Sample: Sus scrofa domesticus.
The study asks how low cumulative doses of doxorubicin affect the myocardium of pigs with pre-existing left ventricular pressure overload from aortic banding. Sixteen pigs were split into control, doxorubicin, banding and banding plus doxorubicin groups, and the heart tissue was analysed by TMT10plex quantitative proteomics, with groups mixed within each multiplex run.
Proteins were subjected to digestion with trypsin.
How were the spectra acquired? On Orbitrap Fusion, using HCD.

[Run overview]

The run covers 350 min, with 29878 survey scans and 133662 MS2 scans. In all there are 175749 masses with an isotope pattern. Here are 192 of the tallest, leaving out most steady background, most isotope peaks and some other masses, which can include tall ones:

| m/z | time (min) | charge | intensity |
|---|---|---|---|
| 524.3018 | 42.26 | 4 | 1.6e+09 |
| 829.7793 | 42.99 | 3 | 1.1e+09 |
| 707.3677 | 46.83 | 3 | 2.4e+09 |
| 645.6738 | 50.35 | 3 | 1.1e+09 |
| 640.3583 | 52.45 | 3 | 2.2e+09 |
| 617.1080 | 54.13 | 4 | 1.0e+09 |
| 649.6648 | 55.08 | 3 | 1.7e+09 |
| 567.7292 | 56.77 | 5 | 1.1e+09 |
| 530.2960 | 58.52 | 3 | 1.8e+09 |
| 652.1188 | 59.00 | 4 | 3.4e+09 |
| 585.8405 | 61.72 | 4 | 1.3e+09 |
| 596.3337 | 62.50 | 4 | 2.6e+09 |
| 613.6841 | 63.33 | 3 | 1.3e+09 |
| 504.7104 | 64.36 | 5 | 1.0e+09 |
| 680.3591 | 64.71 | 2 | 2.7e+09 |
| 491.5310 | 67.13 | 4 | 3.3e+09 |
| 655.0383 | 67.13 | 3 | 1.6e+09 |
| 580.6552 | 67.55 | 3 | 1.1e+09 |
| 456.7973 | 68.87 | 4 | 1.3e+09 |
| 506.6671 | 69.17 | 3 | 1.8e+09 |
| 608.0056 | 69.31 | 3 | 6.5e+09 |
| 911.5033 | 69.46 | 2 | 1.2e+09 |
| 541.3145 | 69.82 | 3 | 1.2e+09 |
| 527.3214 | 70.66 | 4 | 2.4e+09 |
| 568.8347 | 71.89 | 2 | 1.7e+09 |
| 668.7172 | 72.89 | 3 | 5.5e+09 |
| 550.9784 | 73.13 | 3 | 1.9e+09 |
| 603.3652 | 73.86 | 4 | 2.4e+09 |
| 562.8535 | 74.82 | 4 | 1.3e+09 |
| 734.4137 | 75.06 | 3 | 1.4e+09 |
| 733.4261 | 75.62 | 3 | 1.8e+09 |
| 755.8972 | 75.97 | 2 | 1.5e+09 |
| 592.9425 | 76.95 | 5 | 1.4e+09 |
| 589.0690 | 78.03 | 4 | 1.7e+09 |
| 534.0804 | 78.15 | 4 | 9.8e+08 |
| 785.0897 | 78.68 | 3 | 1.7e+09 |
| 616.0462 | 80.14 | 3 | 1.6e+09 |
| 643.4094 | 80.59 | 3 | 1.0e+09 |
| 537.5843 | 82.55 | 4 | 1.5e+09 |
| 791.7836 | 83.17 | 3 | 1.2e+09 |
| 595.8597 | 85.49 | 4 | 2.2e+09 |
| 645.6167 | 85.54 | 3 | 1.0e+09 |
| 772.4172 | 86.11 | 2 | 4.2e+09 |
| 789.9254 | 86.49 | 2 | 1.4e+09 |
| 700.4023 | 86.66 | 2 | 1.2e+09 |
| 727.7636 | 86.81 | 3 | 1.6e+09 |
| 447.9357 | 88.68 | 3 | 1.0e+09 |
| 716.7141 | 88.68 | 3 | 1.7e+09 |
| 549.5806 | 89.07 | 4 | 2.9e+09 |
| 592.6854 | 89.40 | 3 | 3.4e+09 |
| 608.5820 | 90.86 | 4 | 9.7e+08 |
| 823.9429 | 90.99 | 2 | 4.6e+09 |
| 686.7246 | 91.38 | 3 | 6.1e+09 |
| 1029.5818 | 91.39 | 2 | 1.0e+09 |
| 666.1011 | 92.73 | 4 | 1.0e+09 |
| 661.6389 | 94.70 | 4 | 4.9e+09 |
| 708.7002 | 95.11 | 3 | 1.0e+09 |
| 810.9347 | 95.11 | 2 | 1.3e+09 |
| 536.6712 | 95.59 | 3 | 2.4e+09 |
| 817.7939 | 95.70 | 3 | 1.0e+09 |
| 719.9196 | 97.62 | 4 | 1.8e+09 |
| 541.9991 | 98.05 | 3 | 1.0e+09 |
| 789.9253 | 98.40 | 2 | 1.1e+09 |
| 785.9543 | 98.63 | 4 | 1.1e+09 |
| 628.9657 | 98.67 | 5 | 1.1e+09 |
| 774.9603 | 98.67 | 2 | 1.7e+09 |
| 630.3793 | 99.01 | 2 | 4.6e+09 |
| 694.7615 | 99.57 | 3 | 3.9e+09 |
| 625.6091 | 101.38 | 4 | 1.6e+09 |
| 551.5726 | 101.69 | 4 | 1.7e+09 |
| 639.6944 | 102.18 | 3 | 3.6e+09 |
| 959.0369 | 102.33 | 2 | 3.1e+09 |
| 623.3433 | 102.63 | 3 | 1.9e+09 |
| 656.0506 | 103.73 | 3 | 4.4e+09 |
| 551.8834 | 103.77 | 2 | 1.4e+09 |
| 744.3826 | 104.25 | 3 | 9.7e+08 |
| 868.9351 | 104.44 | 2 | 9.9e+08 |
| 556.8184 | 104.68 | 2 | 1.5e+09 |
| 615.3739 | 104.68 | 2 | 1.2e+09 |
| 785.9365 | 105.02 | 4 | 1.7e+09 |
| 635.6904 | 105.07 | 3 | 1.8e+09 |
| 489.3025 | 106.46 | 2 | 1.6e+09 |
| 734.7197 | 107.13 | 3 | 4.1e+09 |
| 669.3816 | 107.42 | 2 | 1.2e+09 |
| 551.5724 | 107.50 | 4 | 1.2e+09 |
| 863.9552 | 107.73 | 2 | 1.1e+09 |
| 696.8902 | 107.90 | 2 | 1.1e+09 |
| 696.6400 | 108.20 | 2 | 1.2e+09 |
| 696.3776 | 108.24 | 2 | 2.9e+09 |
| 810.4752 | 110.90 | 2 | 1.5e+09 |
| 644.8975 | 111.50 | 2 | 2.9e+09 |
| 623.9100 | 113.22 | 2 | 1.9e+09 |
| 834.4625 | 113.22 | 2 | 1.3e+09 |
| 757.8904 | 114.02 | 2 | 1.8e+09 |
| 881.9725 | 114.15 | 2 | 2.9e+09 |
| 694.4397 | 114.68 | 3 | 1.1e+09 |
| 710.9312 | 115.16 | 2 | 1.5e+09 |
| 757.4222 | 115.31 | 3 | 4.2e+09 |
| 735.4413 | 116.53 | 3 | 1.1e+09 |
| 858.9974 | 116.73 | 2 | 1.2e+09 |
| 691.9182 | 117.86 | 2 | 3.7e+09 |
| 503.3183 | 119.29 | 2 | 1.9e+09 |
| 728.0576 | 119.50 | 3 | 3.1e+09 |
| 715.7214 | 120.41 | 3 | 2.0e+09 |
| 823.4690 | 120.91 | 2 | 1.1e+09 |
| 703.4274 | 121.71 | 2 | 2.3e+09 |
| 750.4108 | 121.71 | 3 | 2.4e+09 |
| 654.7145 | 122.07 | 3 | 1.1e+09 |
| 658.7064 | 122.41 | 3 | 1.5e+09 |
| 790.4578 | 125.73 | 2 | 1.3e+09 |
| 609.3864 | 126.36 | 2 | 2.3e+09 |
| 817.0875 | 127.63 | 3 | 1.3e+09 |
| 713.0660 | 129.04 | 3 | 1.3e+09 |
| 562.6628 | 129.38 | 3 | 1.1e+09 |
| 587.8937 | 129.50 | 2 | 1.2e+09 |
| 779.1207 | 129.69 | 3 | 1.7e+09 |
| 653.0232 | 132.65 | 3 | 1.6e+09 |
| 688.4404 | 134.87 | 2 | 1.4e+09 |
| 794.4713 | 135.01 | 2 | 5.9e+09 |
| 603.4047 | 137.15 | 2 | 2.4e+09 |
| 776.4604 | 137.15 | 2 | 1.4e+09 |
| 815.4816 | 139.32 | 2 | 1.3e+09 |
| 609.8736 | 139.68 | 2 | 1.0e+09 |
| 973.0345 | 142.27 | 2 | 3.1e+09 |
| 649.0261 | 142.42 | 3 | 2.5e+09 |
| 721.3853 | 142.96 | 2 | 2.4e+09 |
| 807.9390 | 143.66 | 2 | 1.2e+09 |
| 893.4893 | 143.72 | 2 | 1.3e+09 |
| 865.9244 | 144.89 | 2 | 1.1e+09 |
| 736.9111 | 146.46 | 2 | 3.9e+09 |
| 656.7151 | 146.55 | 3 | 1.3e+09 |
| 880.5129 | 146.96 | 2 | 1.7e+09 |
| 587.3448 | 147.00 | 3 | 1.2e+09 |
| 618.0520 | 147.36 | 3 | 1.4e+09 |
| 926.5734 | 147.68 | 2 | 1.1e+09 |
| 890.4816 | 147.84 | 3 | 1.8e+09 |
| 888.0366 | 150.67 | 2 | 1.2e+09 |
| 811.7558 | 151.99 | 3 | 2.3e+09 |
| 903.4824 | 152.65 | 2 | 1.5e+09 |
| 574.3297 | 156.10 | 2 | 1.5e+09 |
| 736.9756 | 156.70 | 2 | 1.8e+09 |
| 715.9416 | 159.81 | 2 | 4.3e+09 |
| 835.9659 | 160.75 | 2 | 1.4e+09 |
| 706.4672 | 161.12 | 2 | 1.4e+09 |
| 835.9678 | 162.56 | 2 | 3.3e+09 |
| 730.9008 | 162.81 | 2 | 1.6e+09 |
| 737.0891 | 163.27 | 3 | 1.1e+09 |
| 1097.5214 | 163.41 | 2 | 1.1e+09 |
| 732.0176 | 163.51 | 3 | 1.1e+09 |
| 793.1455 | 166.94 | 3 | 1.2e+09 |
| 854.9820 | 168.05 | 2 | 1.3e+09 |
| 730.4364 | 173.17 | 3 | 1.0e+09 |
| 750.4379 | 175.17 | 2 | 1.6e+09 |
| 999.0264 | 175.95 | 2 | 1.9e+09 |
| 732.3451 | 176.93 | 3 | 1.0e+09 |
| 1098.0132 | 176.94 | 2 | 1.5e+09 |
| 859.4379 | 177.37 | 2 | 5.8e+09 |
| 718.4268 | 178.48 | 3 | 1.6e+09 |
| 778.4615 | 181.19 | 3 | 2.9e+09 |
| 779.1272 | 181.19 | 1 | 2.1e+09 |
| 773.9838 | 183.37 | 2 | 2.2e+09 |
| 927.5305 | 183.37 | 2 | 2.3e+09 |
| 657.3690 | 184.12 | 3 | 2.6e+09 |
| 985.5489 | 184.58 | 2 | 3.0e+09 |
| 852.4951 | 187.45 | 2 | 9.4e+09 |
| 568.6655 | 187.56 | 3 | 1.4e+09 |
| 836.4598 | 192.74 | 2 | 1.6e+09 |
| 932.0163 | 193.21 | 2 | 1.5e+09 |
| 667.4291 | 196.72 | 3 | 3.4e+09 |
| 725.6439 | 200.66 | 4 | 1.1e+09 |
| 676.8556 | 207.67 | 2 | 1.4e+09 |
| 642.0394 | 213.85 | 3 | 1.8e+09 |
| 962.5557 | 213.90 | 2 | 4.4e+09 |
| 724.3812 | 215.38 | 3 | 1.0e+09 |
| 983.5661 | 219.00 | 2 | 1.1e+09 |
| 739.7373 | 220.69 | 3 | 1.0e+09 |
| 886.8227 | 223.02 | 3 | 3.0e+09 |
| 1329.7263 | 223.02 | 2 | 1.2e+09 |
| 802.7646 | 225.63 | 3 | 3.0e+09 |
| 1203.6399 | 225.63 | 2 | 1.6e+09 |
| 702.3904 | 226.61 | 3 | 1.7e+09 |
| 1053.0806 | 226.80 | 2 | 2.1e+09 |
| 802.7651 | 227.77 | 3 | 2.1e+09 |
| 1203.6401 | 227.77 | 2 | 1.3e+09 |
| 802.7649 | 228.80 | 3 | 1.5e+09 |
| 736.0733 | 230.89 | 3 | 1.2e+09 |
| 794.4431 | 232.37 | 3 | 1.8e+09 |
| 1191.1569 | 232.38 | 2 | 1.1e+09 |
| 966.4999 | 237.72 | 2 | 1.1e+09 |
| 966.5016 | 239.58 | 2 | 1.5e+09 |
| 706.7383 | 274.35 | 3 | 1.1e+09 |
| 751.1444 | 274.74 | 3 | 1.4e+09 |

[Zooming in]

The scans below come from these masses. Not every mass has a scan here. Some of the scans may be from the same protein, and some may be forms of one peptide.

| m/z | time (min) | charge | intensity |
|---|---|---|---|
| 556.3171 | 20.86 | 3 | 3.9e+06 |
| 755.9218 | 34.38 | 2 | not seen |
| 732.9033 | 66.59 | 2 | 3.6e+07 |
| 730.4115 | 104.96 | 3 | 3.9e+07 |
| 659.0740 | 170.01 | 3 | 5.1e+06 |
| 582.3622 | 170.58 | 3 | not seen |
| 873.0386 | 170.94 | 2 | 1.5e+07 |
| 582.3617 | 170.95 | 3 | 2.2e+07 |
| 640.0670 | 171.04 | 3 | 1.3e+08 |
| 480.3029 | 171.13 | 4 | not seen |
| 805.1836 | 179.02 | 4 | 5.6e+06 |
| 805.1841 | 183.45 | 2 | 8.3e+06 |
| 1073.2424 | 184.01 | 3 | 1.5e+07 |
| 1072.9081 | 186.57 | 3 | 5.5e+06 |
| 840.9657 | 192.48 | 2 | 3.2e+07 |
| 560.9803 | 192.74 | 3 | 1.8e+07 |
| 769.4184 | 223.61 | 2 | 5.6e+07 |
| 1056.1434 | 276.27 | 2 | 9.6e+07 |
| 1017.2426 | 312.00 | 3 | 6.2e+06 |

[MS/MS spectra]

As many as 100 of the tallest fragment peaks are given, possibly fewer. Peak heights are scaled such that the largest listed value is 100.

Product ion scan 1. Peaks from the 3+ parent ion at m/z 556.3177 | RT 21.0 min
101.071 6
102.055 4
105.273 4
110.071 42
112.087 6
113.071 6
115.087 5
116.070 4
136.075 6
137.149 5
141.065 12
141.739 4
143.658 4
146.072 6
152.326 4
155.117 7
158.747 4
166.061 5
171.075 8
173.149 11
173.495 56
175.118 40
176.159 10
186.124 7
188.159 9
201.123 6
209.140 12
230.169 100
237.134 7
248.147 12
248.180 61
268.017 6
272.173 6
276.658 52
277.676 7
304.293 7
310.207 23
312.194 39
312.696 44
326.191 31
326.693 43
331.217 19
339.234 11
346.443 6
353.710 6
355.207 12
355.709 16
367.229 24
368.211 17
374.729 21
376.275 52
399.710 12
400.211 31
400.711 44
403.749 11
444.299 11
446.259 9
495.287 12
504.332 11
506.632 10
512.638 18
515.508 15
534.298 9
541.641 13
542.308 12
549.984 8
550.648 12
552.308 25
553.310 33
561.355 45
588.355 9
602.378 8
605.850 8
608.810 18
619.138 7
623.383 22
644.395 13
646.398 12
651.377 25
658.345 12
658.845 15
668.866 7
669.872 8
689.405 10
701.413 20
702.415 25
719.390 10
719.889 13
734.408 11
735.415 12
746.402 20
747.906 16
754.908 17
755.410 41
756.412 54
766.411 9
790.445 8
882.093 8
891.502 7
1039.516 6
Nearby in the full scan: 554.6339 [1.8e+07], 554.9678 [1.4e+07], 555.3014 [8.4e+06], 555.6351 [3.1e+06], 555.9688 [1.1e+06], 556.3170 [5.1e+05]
Candidates, best first:
1. (+229.16)-TLSGTTEESK(+229.16)R (90%)
Fragment annotation:
102.055  E immonium
112.087  R-NH3 immonium
175.118  y1
230.169  cleaved tag
310.207  y3²⁺
331.217  b1
374.729  y4²⁺
444.299  b2
550.648  precursor-NH3³⁺
588.355  b4
602.378  y3-NH3
668.866  y10²⁺
689.405  b5
790.445  b6

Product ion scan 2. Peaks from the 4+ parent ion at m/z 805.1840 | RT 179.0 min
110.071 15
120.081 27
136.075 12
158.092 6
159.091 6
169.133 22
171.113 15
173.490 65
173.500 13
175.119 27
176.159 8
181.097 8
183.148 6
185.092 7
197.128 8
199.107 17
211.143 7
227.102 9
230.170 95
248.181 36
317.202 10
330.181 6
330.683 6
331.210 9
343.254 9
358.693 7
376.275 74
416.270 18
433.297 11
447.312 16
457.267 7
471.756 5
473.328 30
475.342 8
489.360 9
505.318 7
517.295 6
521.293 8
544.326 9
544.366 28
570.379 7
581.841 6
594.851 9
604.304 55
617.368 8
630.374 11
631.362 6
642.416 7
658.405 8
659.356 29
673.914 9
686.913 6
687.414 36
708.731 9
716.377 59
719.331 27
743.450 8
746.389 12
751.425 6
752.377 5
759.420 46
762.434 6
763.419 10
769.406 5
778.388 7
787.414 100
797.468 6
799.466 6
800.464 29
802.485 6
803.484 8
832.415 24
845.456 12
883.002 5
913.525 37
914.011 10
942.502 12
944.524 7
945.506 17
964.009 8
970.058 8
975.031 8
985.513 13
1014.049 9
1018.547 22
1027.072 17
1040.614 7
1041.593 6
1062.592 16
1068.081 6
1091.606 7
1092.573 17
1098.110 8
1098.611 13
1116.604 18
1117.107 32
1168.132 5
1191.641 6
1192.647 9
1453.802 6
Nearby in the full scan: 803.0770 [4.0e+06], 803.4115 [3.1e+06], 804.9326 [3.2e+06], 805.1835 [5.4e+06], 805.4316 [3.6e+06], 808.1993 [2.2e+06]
Candidates, best first:
1. (+229.16)-SVQN(+0.98)GAPTPVSGEK(+229.16)DVVFLIDGSEGVR selected as M+1 (90%)
Fragment annotation:
120.081  F immonium
158.092  y1-NH3
175.119  y1
230.170  cleaved tag
317.202  b1
331.210  y3
416.270  b2
544.326  b3
604.304  y6
631.362  a4
659.356  b4
716.377  b5
719.331  y7
759.420  a6
769.406  b6-H2O
787.414  b6
832.415  y8
945.506  y9
964.009  b15²⁺
975.031  y16²⁺
985.513  b8
1018.547  y17²⁺
1068.081  y18²⁺
1092.573  y10
1116.604  y19²⁺
1117.107  y19²⁺ 13C
1191.641  y11
1192.647  y11 13C

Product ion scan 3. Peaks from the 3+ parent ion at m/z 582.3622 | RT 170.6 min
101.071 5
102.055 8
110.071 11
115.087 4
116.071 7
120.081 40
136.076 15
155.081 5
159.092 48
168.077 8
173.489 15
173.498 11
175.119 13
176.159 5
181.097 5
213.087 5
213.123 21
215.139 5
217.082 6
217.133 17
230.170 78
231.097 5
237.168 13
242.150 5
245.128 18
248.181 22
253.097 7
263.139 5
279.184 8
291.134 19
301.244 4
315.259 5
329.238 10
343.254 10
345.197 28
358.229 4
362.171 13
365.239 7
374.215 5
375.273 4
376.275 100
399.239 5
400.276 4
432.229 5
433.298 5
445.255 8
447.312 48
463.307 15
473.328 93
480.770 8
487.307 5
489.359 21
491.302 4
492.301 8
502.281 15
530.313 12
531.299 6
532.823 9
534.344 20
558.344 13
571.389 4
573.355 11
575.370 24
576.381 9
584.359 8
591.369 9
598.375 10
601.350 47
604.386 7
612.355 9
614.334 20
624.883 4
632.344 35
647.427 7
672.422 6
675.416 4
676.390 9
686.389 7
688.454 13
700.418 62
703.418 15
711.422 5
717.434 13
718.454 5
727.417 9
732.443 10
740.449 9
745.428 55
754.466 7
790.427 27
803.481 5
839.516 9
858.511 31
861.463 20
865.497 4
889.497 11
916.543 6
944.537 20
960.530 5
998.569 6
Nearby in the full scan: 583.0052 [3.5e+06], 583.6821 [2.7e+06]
Candidates, best first:
1. (+229.16)-QSGVVPFILQAK(+229.16) (99%)
Fragment annotation:
101.071  Q immonium
120.081  F immonium
230.170  cleaved tag
358.229  b1
376.275  y1
445.255  b2
447.312  y2
502.281  b3
558.344  y3-NH3
573.355  a4
575.370  y3
601.350  b4
672.422  a5
688.454  y4
700.418  b5
916.543  a7
944.537  b7

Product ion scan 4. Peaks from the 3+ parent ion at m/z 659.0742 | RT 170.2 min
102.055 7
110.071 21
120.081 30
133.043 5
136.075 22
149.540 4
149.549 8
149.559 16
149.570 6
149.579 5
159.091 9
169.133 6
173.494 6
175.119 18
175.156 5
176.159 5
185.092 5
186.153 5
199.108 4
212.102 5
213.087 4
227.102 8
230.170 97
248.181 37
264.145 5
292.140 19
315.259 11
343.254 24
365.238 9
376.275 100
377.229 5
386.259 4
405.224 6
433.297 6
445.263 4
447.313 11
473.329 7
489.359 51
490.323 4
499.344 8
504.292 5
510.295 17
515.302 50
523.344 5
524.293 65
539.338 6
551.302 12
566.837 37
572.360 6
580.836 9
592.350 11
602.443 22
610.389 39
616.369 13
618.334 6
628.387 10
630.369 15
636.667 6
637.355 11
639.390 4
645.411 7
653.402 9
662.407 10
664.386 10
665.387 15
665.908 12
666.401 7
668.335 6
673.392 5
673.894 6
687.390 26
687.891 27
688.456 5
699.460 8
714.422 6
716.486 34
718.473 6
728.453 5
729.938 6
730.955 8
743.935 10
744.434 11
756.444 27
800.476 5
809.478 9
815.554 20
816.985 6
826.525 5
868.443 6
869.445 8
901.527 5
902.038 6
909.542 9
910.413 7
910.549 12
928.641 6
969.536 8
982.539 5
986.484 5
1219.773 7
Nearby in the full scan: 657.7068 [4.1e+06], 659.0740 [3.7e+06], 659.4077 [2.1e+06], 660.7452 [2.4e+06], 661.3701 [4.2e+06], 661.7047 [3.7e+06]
Candidates, best first:
1. (+229.16)-IGDLQPH(+57.02)IVNLLK(+229.16) (75%)
2. something unlisted (25%)
Fragment annotation:
110.071  H immonium
230.170  cleaved tag
264.145  int(PH(+57.02)-CO)
292.140  int(PH(+57.02))
315.259  a1
343.254  b1
376.275  y1
405.224  int(PH(+57.02)I)
489.359  y2
504.292  int(PH(+57.02)IV)
515.302  b3
524.293  b7²⁺
580.836  b8²⁺
602.443  y3
610.389  y8²⁺
618.334  int(PH(+57.02)IVN)
628.387  b4
630.369  b9²⁺
653.402  precursor-NH3³⁺
665.908  y9-NH3²⁺
687.390  b10²⁺
687.891  b10²⁺ 13C
699.460  y4-NH3
716.486  y4
728.453  a5
730.955  y10²⁺
743.935  b11²⁺
744.434  b11²⁺ 13C
756.444  b5
800.476  b12²⁺
815.554  y5
816.985  y12²⁺
928.641  y6
1219.773  y8

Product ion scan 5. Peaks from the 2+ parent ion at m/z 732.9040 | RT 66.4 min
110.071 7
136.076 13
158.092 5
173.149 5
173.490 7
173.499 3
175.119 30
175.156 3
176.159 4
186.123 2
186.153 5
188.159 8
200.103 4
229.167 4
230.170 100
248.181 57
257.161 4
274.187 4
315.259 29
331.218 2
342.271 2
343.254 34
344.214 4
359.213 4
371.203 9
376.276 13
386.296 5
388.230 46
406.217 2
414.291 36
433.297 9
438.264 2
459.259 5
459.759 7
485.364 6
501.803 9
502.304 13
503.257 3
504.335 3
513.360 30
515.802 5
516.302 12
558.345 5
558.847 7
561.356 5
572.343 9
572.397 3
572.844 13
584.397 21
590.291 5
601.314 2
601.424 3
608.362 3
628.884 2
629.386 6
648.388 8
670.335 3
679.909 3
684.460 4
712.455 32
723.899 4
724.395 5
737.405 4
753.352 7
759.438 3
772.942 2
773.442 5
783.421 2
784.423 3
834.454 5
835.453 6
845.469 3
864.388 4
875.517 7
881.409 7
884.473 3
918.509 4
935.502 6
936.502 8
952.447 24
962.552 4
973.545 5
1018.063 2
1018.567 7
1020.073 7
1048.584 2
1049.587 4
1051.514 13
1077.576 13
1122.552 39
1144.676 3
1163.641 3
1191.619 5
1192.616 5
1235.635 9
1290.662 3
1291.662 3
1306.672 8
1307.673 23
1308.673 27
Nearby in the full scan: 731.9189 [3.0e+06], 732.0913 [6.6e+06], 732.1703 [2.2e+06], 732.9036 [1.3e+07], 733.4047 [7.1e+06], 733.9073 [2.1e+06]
Candidates, best first:
1. (+229.16)-IAVAQYSDNVR (99%)
Fragment annotation:
136.076  Y immonium
158.092  y1-NH3
175.119  y1
200.103  int(AQ)
230.170  cleaved tag
257.161  y2-NH3
274.187  y2
315.259  a1
343.254  b1
371.203  y3-NH3
386.296  a2
388.230  y3
414.291  b2
485.364  a3
503.257  y4
513.360  b3
584.397  b4
590.291  y5
684.460  a5
712.455  b5
723.899  precursor-H2O²⁺
724.395  precursor-NH3²⁺
753.352  y6
864.388  y7-NH3
875.517  b6
881.409  y7
952.447  y8
962.552  b7
1049.587  a8
1051.514  y9
1077.576  b8
1122.552  y10
1191.619  b9
1192.616  b9 13C

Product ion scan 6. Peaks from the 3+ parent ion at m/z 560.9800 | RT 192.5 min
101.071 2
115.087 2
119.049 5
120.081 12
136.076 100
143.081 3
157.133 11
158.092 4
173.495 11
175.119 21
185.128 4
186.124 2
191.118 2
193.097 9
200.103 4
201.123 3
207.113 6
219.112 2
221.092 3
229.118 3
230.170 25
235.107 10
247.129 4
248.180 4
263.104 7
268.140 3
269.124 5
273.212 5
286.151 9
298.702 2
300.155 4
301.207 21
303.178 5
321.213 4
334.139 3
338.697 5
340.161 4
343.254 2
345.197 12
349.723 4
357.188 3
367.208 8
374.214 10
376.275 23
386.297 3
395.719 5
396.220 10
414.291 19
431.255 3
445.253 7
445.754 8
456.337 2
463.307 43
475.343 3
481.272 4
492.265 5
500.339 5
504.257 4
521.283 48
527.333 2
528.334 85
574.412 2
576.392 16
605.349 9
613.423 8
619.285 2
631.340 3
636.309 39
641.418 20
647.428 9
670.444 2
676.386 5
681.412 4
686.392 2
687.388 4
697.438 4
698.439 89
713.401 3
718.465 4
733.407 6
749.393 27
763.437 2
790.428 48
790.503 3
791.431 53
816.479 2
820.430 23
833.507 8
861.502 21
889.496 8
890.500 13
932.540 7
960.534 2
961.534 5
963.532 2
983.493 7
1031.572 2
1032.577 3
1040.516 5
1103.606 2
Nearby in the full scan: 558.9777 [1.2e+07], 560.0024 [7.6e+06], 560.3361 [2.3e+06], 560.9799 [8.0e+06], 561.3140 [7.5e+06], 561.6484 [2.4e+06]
Candidates, best first:
1. (+229.16)-ALNLGYALDFAQR (99%)
Fragment annotation:
101.071  Q immonium
120.081  F immonium
136.076  Y immonium
157.133  int(AL-CO)
158.092  y1-NH3
175.119  y1
185.128  int(AL)
191.118  int(FA-CO)
193.097  int(GY-CO)
200.103  int(AQ)
201.123  int(LD-CO)
207.113  int(YA-CO)
219.112  int(FA)
221.092  int(GY)
229.118  int(LD)
230.170  cleaved tag
235.107  int(YA)
263.104  int(DF)
273.212  a1
286.151  y2-NH3
300.155  int(ALD)
301.207  b1
303.178  y2
334.139  int(DFA)
357.188  y3-NH3
374.214  y3
386.297  a2
414.291  b2
500.339  a3
504.257  y4-NH3
521.283  y4
528.334  b3
613.423  a4
619.285  y5-NH3
636.309  y5
641.418  b4
670.444  a5
681.412  b5-NH3
698.439  b5
749.393  y6
820.430  y7
833.507  a6
861.502  b6
932.540  b7
983.493  y8
1040.516  y9
Probable second peptide in the scan: (+229.16)-DFLAGGVAAAISK(+229.16) (3+), giving y1 376.275, y2 463.307, b2 492.265, y3 576.392, b3 605.349, y4 647.428, b4 676.386, y5 718.465, b5 733.407, b6 790.428, b7 889.496, b8 960.534, b9 1031.572

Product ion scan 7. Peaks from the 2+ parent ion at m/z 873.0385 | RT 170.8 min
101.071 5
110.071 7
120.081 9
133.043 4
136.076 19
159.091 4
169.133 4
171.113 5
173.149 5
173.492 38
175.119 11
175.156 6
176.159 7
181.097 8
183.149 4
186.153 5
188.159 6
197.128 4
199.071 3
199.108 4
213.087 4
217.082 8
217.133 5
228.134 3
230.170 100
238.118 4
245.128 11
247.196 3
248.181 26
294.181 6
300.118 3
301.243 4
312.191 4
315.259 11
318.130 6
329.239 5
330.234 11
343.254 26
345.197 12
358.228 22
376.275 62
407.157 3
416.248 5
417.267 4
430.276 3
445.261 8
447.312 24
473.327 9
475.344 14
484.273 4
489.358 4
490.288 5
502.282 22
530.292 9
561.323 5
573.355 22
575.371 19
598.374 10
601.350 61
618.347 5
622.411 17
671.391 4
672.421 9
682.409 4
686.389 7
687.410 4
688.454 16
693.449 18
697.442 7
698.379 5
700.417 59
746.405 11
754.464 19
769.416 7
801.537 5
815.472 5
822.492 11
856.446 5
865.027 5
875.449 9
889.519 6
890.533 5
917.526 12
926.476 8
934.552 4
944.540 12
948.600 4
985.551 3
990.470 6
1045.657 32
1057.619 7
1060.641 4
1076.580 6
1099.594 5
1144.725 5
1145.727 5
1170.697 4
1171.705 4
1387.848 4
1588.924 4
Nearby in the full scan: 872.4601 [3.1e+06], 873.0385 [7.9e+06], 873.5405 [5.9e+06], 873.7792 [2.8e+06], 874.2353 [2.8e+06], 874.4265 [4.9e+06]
The same neutral mass as scan 3, in a different charge state and at about the same time. Shared peaks include that scan's b3, b4, b5, b7, y1, y2, y3 and y4.
Candidates, best first:
1. (+229.16)-QSGVVPFILQAK(+229.16) (99%)
Fragment annotation:
101.071  Q immonium
120.081  F immonium
230.170  cleaved tag
330.234  a1
358.228  b1
376.275  y1
417.267  a2
445.261  b2
447.312  y2
484.273  b3-H2O
502.282  b3
573.355  a4
575.371  y3
601.350  b4
672.421  a5
682.409  b5-H2O
688.454  y4
700.417  b5
801.537  y5
944.540  b7
948.600  y6
1045.657  y7
1057.619  b8
1144.725  y8
1145.727  y8 13C
1170.697  b9
1171.705  b9 13C
1387.848  y11

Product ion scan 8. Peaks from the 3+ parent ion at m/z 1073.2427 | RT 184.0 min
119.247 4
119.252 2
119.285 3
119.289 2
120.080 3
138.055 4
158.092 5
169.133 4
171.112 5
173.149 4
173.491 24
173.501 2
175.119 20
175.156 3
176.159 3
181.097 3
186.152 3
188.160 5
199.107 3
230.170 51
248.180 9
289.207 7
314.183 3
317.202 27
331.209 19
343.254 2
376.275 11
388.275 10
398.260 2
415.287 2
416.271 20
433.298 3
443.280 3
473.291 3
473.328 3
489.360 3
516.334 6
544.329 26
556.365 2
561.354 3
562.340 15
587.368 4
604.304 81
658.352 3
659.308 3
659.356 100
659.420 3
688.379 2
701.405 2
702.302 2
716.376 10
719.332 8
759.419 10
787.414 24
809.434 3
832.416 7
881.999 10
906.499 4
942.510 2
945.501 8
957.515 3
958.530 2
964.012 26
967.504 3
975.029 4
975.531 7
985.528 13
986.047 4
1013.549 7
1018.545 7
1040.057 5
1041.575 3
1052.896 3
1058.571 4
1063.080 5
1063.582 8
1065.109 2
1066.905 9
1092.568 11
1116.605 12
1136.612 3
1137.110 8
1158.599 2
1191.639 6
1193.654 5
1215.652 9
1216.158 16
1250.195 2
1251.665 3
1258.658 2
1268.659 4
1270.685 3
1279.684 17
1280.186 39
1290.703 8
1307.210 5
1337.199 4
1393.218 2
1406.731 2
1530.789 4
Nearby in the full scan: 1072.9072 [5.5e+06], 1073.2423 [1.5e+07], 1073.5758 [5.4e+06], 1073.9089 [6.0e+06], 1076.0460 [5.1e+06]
Candidates, best first:
1. (+229.16)-SVQN(+0.98)GAPTPVSGEK(+229.16)DVVFLIDGSEGVR selected as M+1 (90%)
Fragment annotation:
120.080  F immonium
158.092  y1-NH3
171.112  int(PT-CO)
175.119  y1
181.097  int(PT-H2O)
199.107  int(PT)
230.170  cleaved tag
289.207  a1
314.183  y3-NH3
317.202  b1
331.209  y3
388.275  a2
398.260  b2-H2O
416.271  b2
473.291  int(K(+229.16)D)
516.334  a3
544.329  b3
604.304  y6
659.356  b4
688.379  a5
701.405  int(EK(+229.16)DV)
702.302  y7-NH3
716.376  b5
719.332  y7
759.419  a6
787.414  b6
832.416  y8
881.999  y14²⁺
906.499  b14²⁺
945.501  y9
964.012  b15²⁺
967.504  b8-H2O
975.029  y16²⁺
975.531  y16²⁺ 13C
1013.549  b16²⁺
1018.545  y17²⁺
1063.080  b17²⁺
1063.582  b17²⁺ 13C
1066.905  precursor-H2O³⁺
1092.568  y10
1116.605  y19²⁺
1136.612  b18²⁺
1137.110  b18²⁺ 13C
1191.639  y11
1215.652  y21²⁺
1216.158  y21²⁺ 13C
1268.659  b11
1270.685  y23-H2O²⁺
1279.684  y23²⁺
1280.186  y23²⁺ 13C
1290.703  y12
1307.210  b21²⁺
1337.199  y24²⁺

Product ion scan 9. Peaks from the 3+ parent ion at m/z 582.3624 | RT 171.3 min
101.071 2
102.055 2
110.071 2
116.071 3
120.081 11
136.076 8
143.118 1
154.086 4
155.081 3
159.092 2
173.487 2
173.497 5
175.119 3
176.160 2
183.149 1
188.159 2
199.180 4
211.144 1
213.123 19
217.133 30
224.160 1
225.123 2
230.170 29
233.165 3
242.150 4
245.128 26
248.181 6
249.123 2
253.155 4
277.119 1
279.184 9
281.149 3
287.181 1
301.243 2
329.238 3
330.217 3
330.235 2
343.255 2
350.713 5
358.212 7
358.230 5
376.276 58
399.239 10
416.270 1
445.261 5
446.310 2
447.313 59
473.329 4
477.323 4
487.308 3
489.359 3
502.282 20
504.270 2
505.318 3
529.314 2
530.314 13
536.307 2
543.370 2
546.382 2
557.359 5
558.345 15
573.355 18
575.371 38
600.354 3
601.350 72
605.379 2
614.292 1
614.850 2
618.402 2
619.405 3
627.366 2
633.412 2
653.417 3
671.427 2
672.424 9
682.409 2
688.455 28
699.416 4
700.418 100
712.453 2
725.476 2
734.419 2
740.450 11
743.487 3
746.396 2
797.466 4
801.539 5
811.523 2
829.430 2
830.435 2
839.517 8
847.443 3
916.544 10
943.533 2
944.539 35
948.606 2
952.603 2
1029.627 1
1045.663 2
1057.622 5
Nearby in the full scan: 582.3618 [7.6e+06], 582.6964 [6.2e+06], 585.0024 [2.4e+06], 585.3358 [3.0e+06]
The same precursor as scan 3. The peaks in common include scan 3's b3, b4, b5, b7, y1, y2, y3 and y4.
Candidates, best first:
1. (+229.16)-QSGVVPFILQAK(+229.16) (99%)
Fragment annotation:
101.071  Q immonium
120.081  F immonium
217.133  int(PF-CO)
224.160  y2²⁺
230.170  cleaved tag
242.150  int(LQ)
245.128  int(PF)
330.235  a1
358.212  int(PFI)
358.230  b1
376.276  y1
445.261  b2
447.313  y2
502.282  b3
557.359  y3-H2O
558.345  y3-NH3
573.355  a4
575.371  y3
601.350  b4
671.427  y4-NH3
672.424  a5
682.409  b5-H2O
688.455  y4
700.418  b5
797.466  b6
801.539  y5
916.544  a7
944.539  b7
948.606  y6
1029.627  a8
1045.663  y7
1057.622  b8

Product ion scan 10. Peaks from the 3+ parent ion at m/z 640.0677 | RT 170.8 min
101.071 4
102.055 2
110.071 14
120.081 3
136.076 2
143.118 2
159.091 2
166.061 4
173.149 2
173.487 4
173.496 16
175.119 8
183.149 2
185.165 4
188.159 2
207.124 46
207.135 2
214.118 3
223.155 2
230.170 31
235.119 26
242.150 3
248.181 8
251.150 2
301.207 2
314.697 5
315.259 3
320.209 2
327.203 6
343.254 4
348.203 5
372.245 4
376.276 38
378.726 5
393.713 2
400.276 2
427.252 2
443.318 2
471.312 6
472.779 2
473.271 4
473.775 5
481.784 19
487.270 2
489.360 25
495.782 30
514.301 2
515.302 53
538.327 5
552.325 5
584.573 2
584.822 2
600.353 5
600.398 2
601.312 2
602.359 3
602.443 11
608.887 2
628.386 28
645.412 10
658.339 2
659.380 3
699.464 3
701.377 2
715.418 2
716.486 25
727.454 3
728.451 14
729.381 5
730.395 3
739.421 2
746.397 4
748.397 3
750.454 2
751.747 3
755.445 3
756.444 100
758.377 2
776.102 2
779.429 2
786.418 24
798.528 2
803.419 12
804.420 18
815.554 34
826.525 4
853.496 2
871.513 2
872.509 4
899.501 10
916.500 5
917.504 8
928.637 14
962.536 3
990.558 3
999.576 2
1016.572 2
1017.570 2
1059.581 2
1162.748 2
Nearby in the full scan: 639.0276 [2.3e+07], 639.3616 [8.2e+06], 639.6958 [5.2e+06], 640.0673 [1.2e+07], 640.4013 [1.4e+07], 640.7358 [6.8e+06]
Candidates, best first:
1. (+229.16)-IGDLQPHIVNLLK(+229.16) (99%)
Fragment annotation:
101.071  Q immonium
110.071  H immonium
207.124  int(PH-CO)
214.118  int(VN)
223.155  int(HI-CO)
230.170  cleaved tag
235.119  int(PH)
242.150  int(LQ)
251.150  int(HI)
315.259  a1
327.203  int(IVN)
343.254  b1
348.203  int(PHI)
376.276  y1
400.276  b2
487.270  b7-NH3²⁺
489.360  y2
495.782  b7²⁺
515.302  b3
552.325  b8²⁺
602.443  y3
628.386  b4
699.464  y4-NH3
715.418  b11²⁺
716.486  y4
728.451  a5
739.421  b5-NH3
756.444  b5
798.528  y5-NH3
815.554  y5
853.496  b6
928.637  y6
990.558  b7
1162.748  y8

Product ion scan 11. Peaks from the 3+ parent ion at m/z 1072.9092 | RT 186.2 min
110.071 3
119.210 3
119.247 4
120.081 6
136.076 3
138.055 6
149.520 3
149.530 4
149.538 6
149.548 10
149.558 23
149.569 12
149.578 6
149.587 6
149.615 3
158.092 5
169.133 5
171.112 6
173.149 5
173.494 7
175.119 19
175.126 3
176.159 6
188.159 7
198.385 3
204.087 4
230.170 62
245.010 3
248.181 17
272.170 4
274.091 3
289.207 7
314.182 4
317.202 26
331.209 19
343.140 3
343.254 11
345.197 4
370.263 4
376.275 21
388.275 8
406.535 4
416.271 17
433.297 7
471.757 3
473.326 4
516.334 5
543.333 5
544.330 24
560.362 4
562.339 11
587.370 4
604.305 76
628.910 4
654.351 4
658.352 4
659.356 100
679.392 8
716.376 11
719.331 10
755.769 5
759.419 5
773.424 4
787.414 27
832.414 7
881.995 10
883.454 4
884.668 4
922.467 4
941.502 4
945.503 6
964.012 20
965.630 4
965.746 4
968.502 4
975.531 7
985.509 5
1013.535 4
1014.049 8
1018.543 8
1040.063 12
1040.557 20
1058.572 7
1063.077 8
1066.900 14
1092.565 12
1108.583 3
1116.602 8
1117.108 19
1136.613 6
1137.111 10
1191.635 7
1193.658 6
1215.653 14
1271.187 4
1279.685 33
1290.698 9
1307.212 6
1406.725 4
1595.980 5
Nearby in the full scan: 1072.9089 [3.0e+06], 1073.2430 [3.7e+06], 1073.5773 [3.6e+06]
Candidates, best first:
1. (+229.16)-SVQN(+0.98)GAPTPVSGEK(+229.16)DVVFLIDGSEGVR (99%)
Fragment annotation:
120.081  F immonium
158.092  y1-NH3
175.119  y1
230.170  cleaved tag
289.207  a1
314.182  y3-NH3
317.202  b1
331.209  y3
388.275  a2
416.271  b2
516.334  a3
544.330  b3
604.305  y6
659.356  b4
716.376  b5
719.331  y7
759.419  a6
787.414  b6
832.414  y8
881.995  y14²⁺
945.503  y9
964.012  b15²⁺
985.509  b8
1018.543  y17²⁺
1063.077  b17²⁺
1066.900  precursor-H2O³⁺
1092.565  y10
1116.602  y19²⁺
1117.108  y19²⁺ 13C
1136.613  b18²⁺
1137.111  b18²⁺ 13C
1191.635  y11
1215.653  y21²⁺
1279.685  y23²⁺
1290.698  y12
1307.212  b21²⁺

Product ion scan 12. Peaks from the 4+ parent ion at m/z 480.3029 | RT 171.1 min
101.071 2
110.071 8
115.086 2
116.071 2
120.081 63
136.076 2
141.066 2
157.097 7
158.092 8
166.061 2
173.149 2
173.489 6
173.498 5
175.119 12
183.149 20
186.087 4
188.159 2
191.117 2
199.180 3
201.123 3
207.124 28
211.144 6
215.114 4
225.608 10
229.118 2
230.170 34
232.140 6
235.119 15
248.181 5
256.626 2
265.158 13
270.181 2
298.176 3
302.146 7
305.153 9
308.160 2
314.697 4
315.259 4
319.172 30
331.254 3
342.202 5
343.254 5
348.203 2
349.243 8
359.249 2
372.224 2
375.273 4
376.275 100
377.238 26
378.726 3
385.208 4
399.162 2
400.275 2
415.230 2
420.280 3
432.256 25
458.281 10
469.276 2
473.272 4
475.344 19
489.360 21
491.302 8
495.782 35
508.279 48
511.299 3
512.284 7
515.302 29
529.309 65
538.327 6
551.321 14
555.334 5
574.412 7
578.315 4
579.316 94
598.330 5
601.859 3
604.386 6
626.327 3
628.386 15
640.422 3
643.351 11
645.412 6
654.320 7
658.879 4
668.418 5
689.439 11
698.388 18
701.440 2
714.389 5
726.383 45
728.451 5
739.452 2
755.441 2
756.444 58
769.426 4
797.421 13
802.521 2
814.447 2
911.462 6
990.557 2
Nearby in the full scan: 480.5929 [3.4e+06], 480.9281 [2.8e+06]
Same neutral mass as scan 10, in a different charge state and at about the same time. Shared peaks include that scan's b2, b3, b4, b5, b7, b7²⁺, y1 and y2.
Candidates, best first:
1. (+229.16)-IGDLQPHIVNLLK(+229.16) (99%)
Fragment annotation:
101.071  Q immonium
110.071  H immonium
230.170  cleaved tag
315.259  a1
343.254  b1
348.203  int(PHI)
359.249  y1-NH3
376.275  y1
400.275  b2
489.360  y2
495.782  b7²⁺
515.302  b3
601.859  b9²⁺
628.386  b4
658.879  b10²⁺
728.451  a5
756.444  b5
990.557  b7
Probable second peptide in the scan: (+229.16)-FMAFANPLSGR (3+), giving y1 175.119, y2 232.140, y3 319.172, y4 432.256, b2 508.279, y5 529.309, b3 579.316, y6 643.351, y7 714.389, b4 726.383, b5 797.421, b6 911.462

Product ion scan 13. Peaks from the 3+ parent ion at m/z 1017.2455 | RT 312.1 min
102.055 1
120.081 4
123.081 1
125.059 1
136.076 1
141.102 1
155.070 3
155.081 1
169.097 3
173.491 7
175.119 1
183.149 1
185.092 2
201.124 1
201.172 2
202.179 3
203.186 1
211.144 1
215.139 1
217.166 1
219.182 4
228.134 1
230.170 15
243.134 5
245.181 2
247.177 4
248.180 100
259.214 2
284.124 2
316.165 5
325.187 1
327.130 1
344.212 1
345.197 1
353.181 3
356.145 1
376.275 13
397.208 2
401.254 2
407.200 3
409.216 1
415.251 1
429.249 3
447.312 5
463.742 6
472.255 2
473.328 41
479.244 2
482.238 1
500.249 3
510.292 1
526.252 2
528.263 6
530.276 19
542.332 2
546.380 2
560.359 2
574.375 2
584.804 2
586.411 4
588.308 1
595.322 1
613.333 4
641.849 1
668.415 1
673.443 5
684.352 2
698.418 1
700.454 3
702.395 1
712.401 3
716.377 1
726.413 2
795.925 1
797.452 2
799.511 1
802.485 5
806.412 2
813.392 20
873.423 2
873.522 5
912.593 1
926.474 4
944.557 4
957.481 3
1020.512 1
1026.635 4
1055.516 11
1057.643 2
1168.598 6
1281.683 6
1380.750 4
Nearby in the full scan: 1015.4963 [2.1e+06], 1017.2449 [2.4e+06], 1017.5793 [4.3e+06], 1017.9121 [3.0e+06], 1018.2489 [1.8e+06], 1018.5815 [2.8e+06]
Candidates, best first:
1. (+229.16)-NADPGELELIVPSPAFILAAESLPK(+229.16) (99%)
Fragment annotation:
102.055  E immonium
120.081  F immonium
230.170  cleaved tag
284.124  int(ADP)
316.165  int(PAF)
344.212  b1
353.181  int(PSPA)
376.275  y1
397.208  int(PGEL)
415.251  b2
429.249  int(PAFI)
473.328  y2
500.249  int(PSPAF)
526.252  int(PGELE)
530.276  b3
542.332  int(PAFIL)
586.411  y3
613.333  int(PSPAFI)
673.443  y4
684.352  b5
802.485  y5
813.392  b6
873.522  y6
926.474  b7
944.557  y7
1055.516  b8
1057.643  y8
1168.598  b9
1281.683  b10
1380.750  b11

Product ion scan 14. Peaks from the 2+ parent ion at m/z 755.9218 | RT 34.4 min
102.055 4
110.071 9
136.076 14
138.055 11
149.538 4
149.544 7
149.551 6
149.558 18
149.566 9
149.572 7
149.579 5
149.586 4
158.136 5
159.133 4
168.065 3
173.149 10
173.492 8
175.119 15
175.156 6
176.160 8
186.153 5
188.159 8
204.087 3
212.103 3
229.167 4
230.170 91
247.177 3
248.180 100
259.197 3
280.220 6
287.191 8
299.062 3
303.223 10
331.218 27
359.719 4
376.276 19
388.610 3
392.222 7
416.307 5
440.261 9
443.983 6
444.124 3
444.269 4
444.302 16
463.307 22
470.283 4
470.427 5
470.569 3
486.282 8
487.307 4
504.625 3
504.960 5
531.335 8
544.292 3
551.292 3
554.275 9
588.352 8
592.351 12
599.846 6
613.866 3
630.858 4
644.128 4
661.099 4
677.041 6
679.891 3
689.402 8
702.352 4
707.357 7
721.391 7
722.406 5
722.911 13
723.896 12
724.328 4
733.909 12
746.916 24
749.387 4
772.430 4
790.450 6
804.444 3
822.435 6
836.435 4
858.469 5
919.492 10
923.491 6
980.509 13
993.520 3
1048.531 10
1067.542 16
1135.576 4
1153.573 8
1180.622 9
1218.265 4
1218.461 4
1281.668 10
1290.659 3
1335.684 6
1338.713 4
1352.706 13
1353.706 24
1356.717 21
Relative to scan 1, this peptide measures about 156.10 Da lighter. Recurring here: scan 1's b1, b2, b4, b5 and b6.
Candidates, best first:
1. (+229.16)-TLSGTTEESK(+229.16) (99%)
Fragment annotation:
102.055  E immonium
230.170  cleaved tag
303.223  a1
331.218  b1
376.276  y1
416.307  a2
444.302  b2
463.307  y2
531.335  b3
588.352  b4
592.351  y3
689.402  b5
721.391  y4
746.916  precursor-H2O²⁺
790.450  b6
822.435  y5
919.492  b7
923.491  y6
980.509  y7
1048.531  b8
1067.542  y8
1135.576  b9
1180.622  y9

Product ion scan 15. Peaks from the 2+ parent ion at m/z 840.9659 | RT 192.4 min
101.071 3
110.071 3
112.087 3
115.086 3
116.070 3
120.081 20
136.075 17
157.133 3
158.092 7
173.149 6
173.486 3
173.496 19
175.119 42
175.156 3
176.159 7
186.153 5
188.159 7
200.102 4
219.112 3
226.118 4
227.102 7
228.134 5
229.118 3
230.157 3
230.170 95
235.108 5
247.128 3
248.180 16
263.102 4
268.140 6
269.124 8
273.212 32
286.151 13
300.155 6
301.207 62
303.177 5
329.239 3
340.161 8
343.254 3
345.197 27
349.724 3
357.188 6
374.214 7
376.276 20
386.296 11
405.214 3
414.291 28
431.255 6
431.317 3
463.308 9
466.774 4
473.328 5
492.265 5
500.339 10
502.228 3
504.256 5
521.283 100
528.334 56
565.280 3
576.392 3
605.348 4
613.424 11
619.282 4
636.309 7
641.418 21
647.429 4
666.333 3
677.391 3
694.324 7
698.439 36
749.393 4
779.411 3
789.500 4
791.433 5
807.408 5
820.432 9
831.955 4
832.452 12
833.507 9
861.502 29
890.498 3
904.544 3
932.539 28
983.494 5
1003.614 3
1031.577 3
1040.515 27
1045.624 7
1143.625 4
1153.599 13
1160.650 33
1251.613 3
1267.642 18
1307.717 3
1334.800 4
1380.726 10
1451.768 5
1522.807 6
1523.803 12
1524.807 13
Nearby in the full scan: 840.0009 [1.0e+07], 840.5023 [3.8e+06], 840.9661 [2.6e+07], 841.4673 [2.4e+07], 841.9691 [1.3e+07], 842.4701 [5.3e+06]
Same neutral mass as scan 6, in a different charge state and at about the same time. Shared peaks include scan 6's y2, y3, y4, y5, y6, y7, y8 and y9.
Candidates, best first:
1. (+229.16)-ALNLGYALDFAQR (99%)
Fragment annotation:
101.071  Q immonium
112.087  R-NH3 immonium
120.081  F immonium
136.075  Y immonium
158.092  y1-NH3
175.119  y1
200.102  int(AQ)
219.112  int(FA)
228.134  int(LN)
229.118  int(LD)
230.170  cleaved tag
235.108  int(YA)
263.102  int(DF)
273.212  a1
286.151  y2-NH3
300.155  int(ALD)
301.207  b1
303.177  y2
357.188  y3-NH3
374.214  y3
386.296  a2
405.214  int(LGYA)
414.291  b2
500.339  a3
504.256  y4-NH3
521.283  y4
528.334  b3
613.424  a4
619.282  y5-NH3
636.309  y5
641.418  b4
698.439  b5
749.393  y6
820.432  y7
831.955  precursor-H2O²⁺
832.452  precursor-NH3²⁺
833.507  a6
861.502  b6
904.544  a7
932.539  b7
983.494  y8
1040.515  y9
1045.624  b8
1143.625  b9-NH3
1153.599  y10
1160.650  b9
1267.642  y11
1307.717  b10
1380.726  y12
Probable second peptide in the scan: (+229.16)-DFLAGGVAAAISK(+229.16) (2+), giving y1 376.276, y2 463.308, b2 492.265, y3 576.392, b3 605.348, y4 647.429, y6 789.500, b9 1031.577

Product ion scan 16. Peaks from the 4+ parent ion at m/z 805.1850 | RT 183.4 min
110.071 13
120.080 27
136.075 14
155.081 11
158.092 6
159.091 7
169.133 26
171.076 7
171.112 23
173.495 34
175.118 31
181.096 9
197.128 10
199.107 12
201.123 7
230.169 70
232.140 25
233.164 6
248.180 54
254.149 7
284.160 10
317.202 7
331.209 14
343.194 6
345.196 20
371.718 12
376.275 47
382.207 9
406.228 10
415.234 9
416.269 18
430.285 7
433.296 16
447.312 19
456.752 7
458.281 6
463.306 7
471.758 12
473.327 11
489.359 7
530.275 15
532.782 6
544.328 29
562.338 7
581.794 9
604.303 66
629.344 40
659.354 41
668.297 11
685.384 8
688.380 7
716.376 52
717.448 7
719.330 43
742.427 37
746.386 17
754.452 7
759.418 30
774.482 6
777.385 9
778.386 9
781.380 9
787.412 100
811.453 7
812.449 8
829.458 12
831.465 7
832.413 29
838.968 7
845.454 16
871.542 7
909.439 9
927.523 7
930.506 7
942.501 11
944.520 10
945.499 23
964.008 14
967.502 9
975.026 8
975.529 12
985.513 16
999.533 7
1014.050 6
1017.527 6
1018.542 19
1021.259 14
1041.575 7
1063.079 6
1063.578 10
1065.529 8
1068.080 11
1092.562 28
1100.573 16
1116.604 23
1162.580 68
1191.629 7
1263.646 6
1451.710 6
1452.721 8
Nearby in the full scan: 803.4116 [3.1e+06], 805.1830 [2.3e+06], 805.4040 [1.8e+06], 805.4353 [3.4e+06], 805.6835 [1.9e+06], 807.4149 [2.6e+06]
Candidates, best first:
1. (+229.16)-SVQN(+0.98)GAPTPVSGEK(+229.16)DVVFLIDGSEGVR selected as M+1 (90%)
Fragment annotation:
120.080  F immonium
158.092  y1-NH3
175.118  y1
230.169  cleaved tag
284.160  int(PVS)
317.202  b1
331.209  y3
416.269  b2
544.328  b3
604.303  y6
659.354  b4
688.380  a5
716.376  b5
719.330  y7
759.418  a6
787.412  b6
832.413  y8
945.499  y9
964.008  b15²⁺
967.502  y26³⁺
975.026  y16²⁺
975.529  y16²⁺ 13C
985.513  b8
1018.542  y17²⁺
1063.079  b17²⁺
1063.578  b17²⁺ 13C
1065.529  b9-NH3
1068.080  y18²⁺
1092.562  y10
1116.604  y19²⁺
1191.629  y11

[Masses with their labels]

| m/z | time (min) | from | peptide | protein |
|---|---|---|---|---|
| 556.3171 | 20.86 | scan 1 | (+229.16)-TLSGTTEESK(+229.16)R | Collagen alpha-3(VI) chain (A0A8D1GXN3) |
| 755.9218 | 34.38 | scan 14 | (+229.16)-TLSGTTEESK(+229.16) | Collagen alpha-3(VI) chain (A0A8D1GXN3) |
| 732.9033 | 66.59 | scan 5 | (+229.16)-IAVAQYSDNVR | Collagen alpha-3(VI) chain (A0A8D1GXN3) |
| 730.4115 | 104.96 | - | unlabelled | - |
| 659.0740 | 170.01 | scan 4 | (+229.16)-IGDLQPH(+57.02)IVNLLK(+229.16) (uncertain) | Collagen alpha-3(VI) chain (A0A8D1GXN3), if the peptide is right |
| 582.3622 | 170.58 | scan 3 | (+229.16)-QSGVVPFILQAK(+229.16) | Collagen alpha-3(VI) chain (A0A8D1GXN3) |
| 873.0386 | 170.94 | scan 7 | (+229.16)-QSGVVPFILQAK(+229.16) | Collagen alpha-3(VI) chain (A0A8D1GXN3) |
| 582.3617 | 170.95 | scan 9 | (+229.16)-QSGVVPFILQAK(+229.16) | Collagen alpha-3(VI) chain (A0A8D1GXN3) |
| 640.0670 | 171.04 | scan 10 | (+229.16)-IGDLQPHIVNLLK(+229.16) | Collagen alpha-3(VI) chain (A0A8D1GXN3) |
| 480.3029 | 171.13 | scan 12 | (+229.16)-IGDLQPHIVNLLK(+229.16) | Collagen alpha-3(VI) chain (A0A8D1GXN3) |
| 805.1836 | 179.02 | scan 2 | (+229.16)-SVQN(+0.98)GAPTPVSGEK(+229.16)DVVFLIDGSEGVR selected as M+1 | Collagen alpha-3(VI) chain (A0A8D1GXN3) |
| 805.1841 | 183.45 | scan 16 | (+229.16)-SVQN(+0.98)GAPTPVSGEK(+229.16)DVVFLIDGSEGVR selected as M+1 | Collagen alpha-3(VI) chain (A0A8D1GXN3) |
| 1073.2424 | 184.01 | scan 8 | (+229.16)-SVQN(+0.98)GAPTPVSGEK(+229.16)DVVFLIDGSEGVR selected as M+1 | Collagen alpha-3(VI) chain (A0A8D1GXN3) |
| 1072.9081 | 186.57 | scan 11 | (+229.16)-SVQN(+0.98)GAPTPVSGEK(+229.16)DVVFLIDGSEGVR | Collagen alpha-3(VI) chain (A0A8D1GXN3) |
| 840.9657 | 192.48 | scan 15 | (+229.16)-ALNLGYALDFAQR | Collagen alpha-3(VI) chain (A0A8D1GXN3) |
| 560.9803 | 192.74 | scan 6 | (+229.16)-ALNLGYALDFAQR | Collagen alpha-3(VI) chain (A0A8D1GXN3) |
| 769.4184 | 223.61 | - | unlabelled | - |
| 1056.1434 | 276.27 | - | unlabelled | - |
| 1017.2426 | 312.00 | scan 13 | (+229.16)-NADPGELELIVPSPAFILAAESLPK(+229.16) | Collagen alpha-3(VI) chain (A0A8D1GXN3) |

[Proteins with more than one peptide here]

- Scans 1, 2, 3, 5, 6, 7, 8, 9, 10, 11, 12, 13, 14, 15 and 16: 8 peptides of Collagen alpha-3(VI) chain (A0A8D1GXN3). These scans cover residues 328-338, 377-387, 415-427 and 467-543 of its 2697 residues. Scan 4 may belong here too.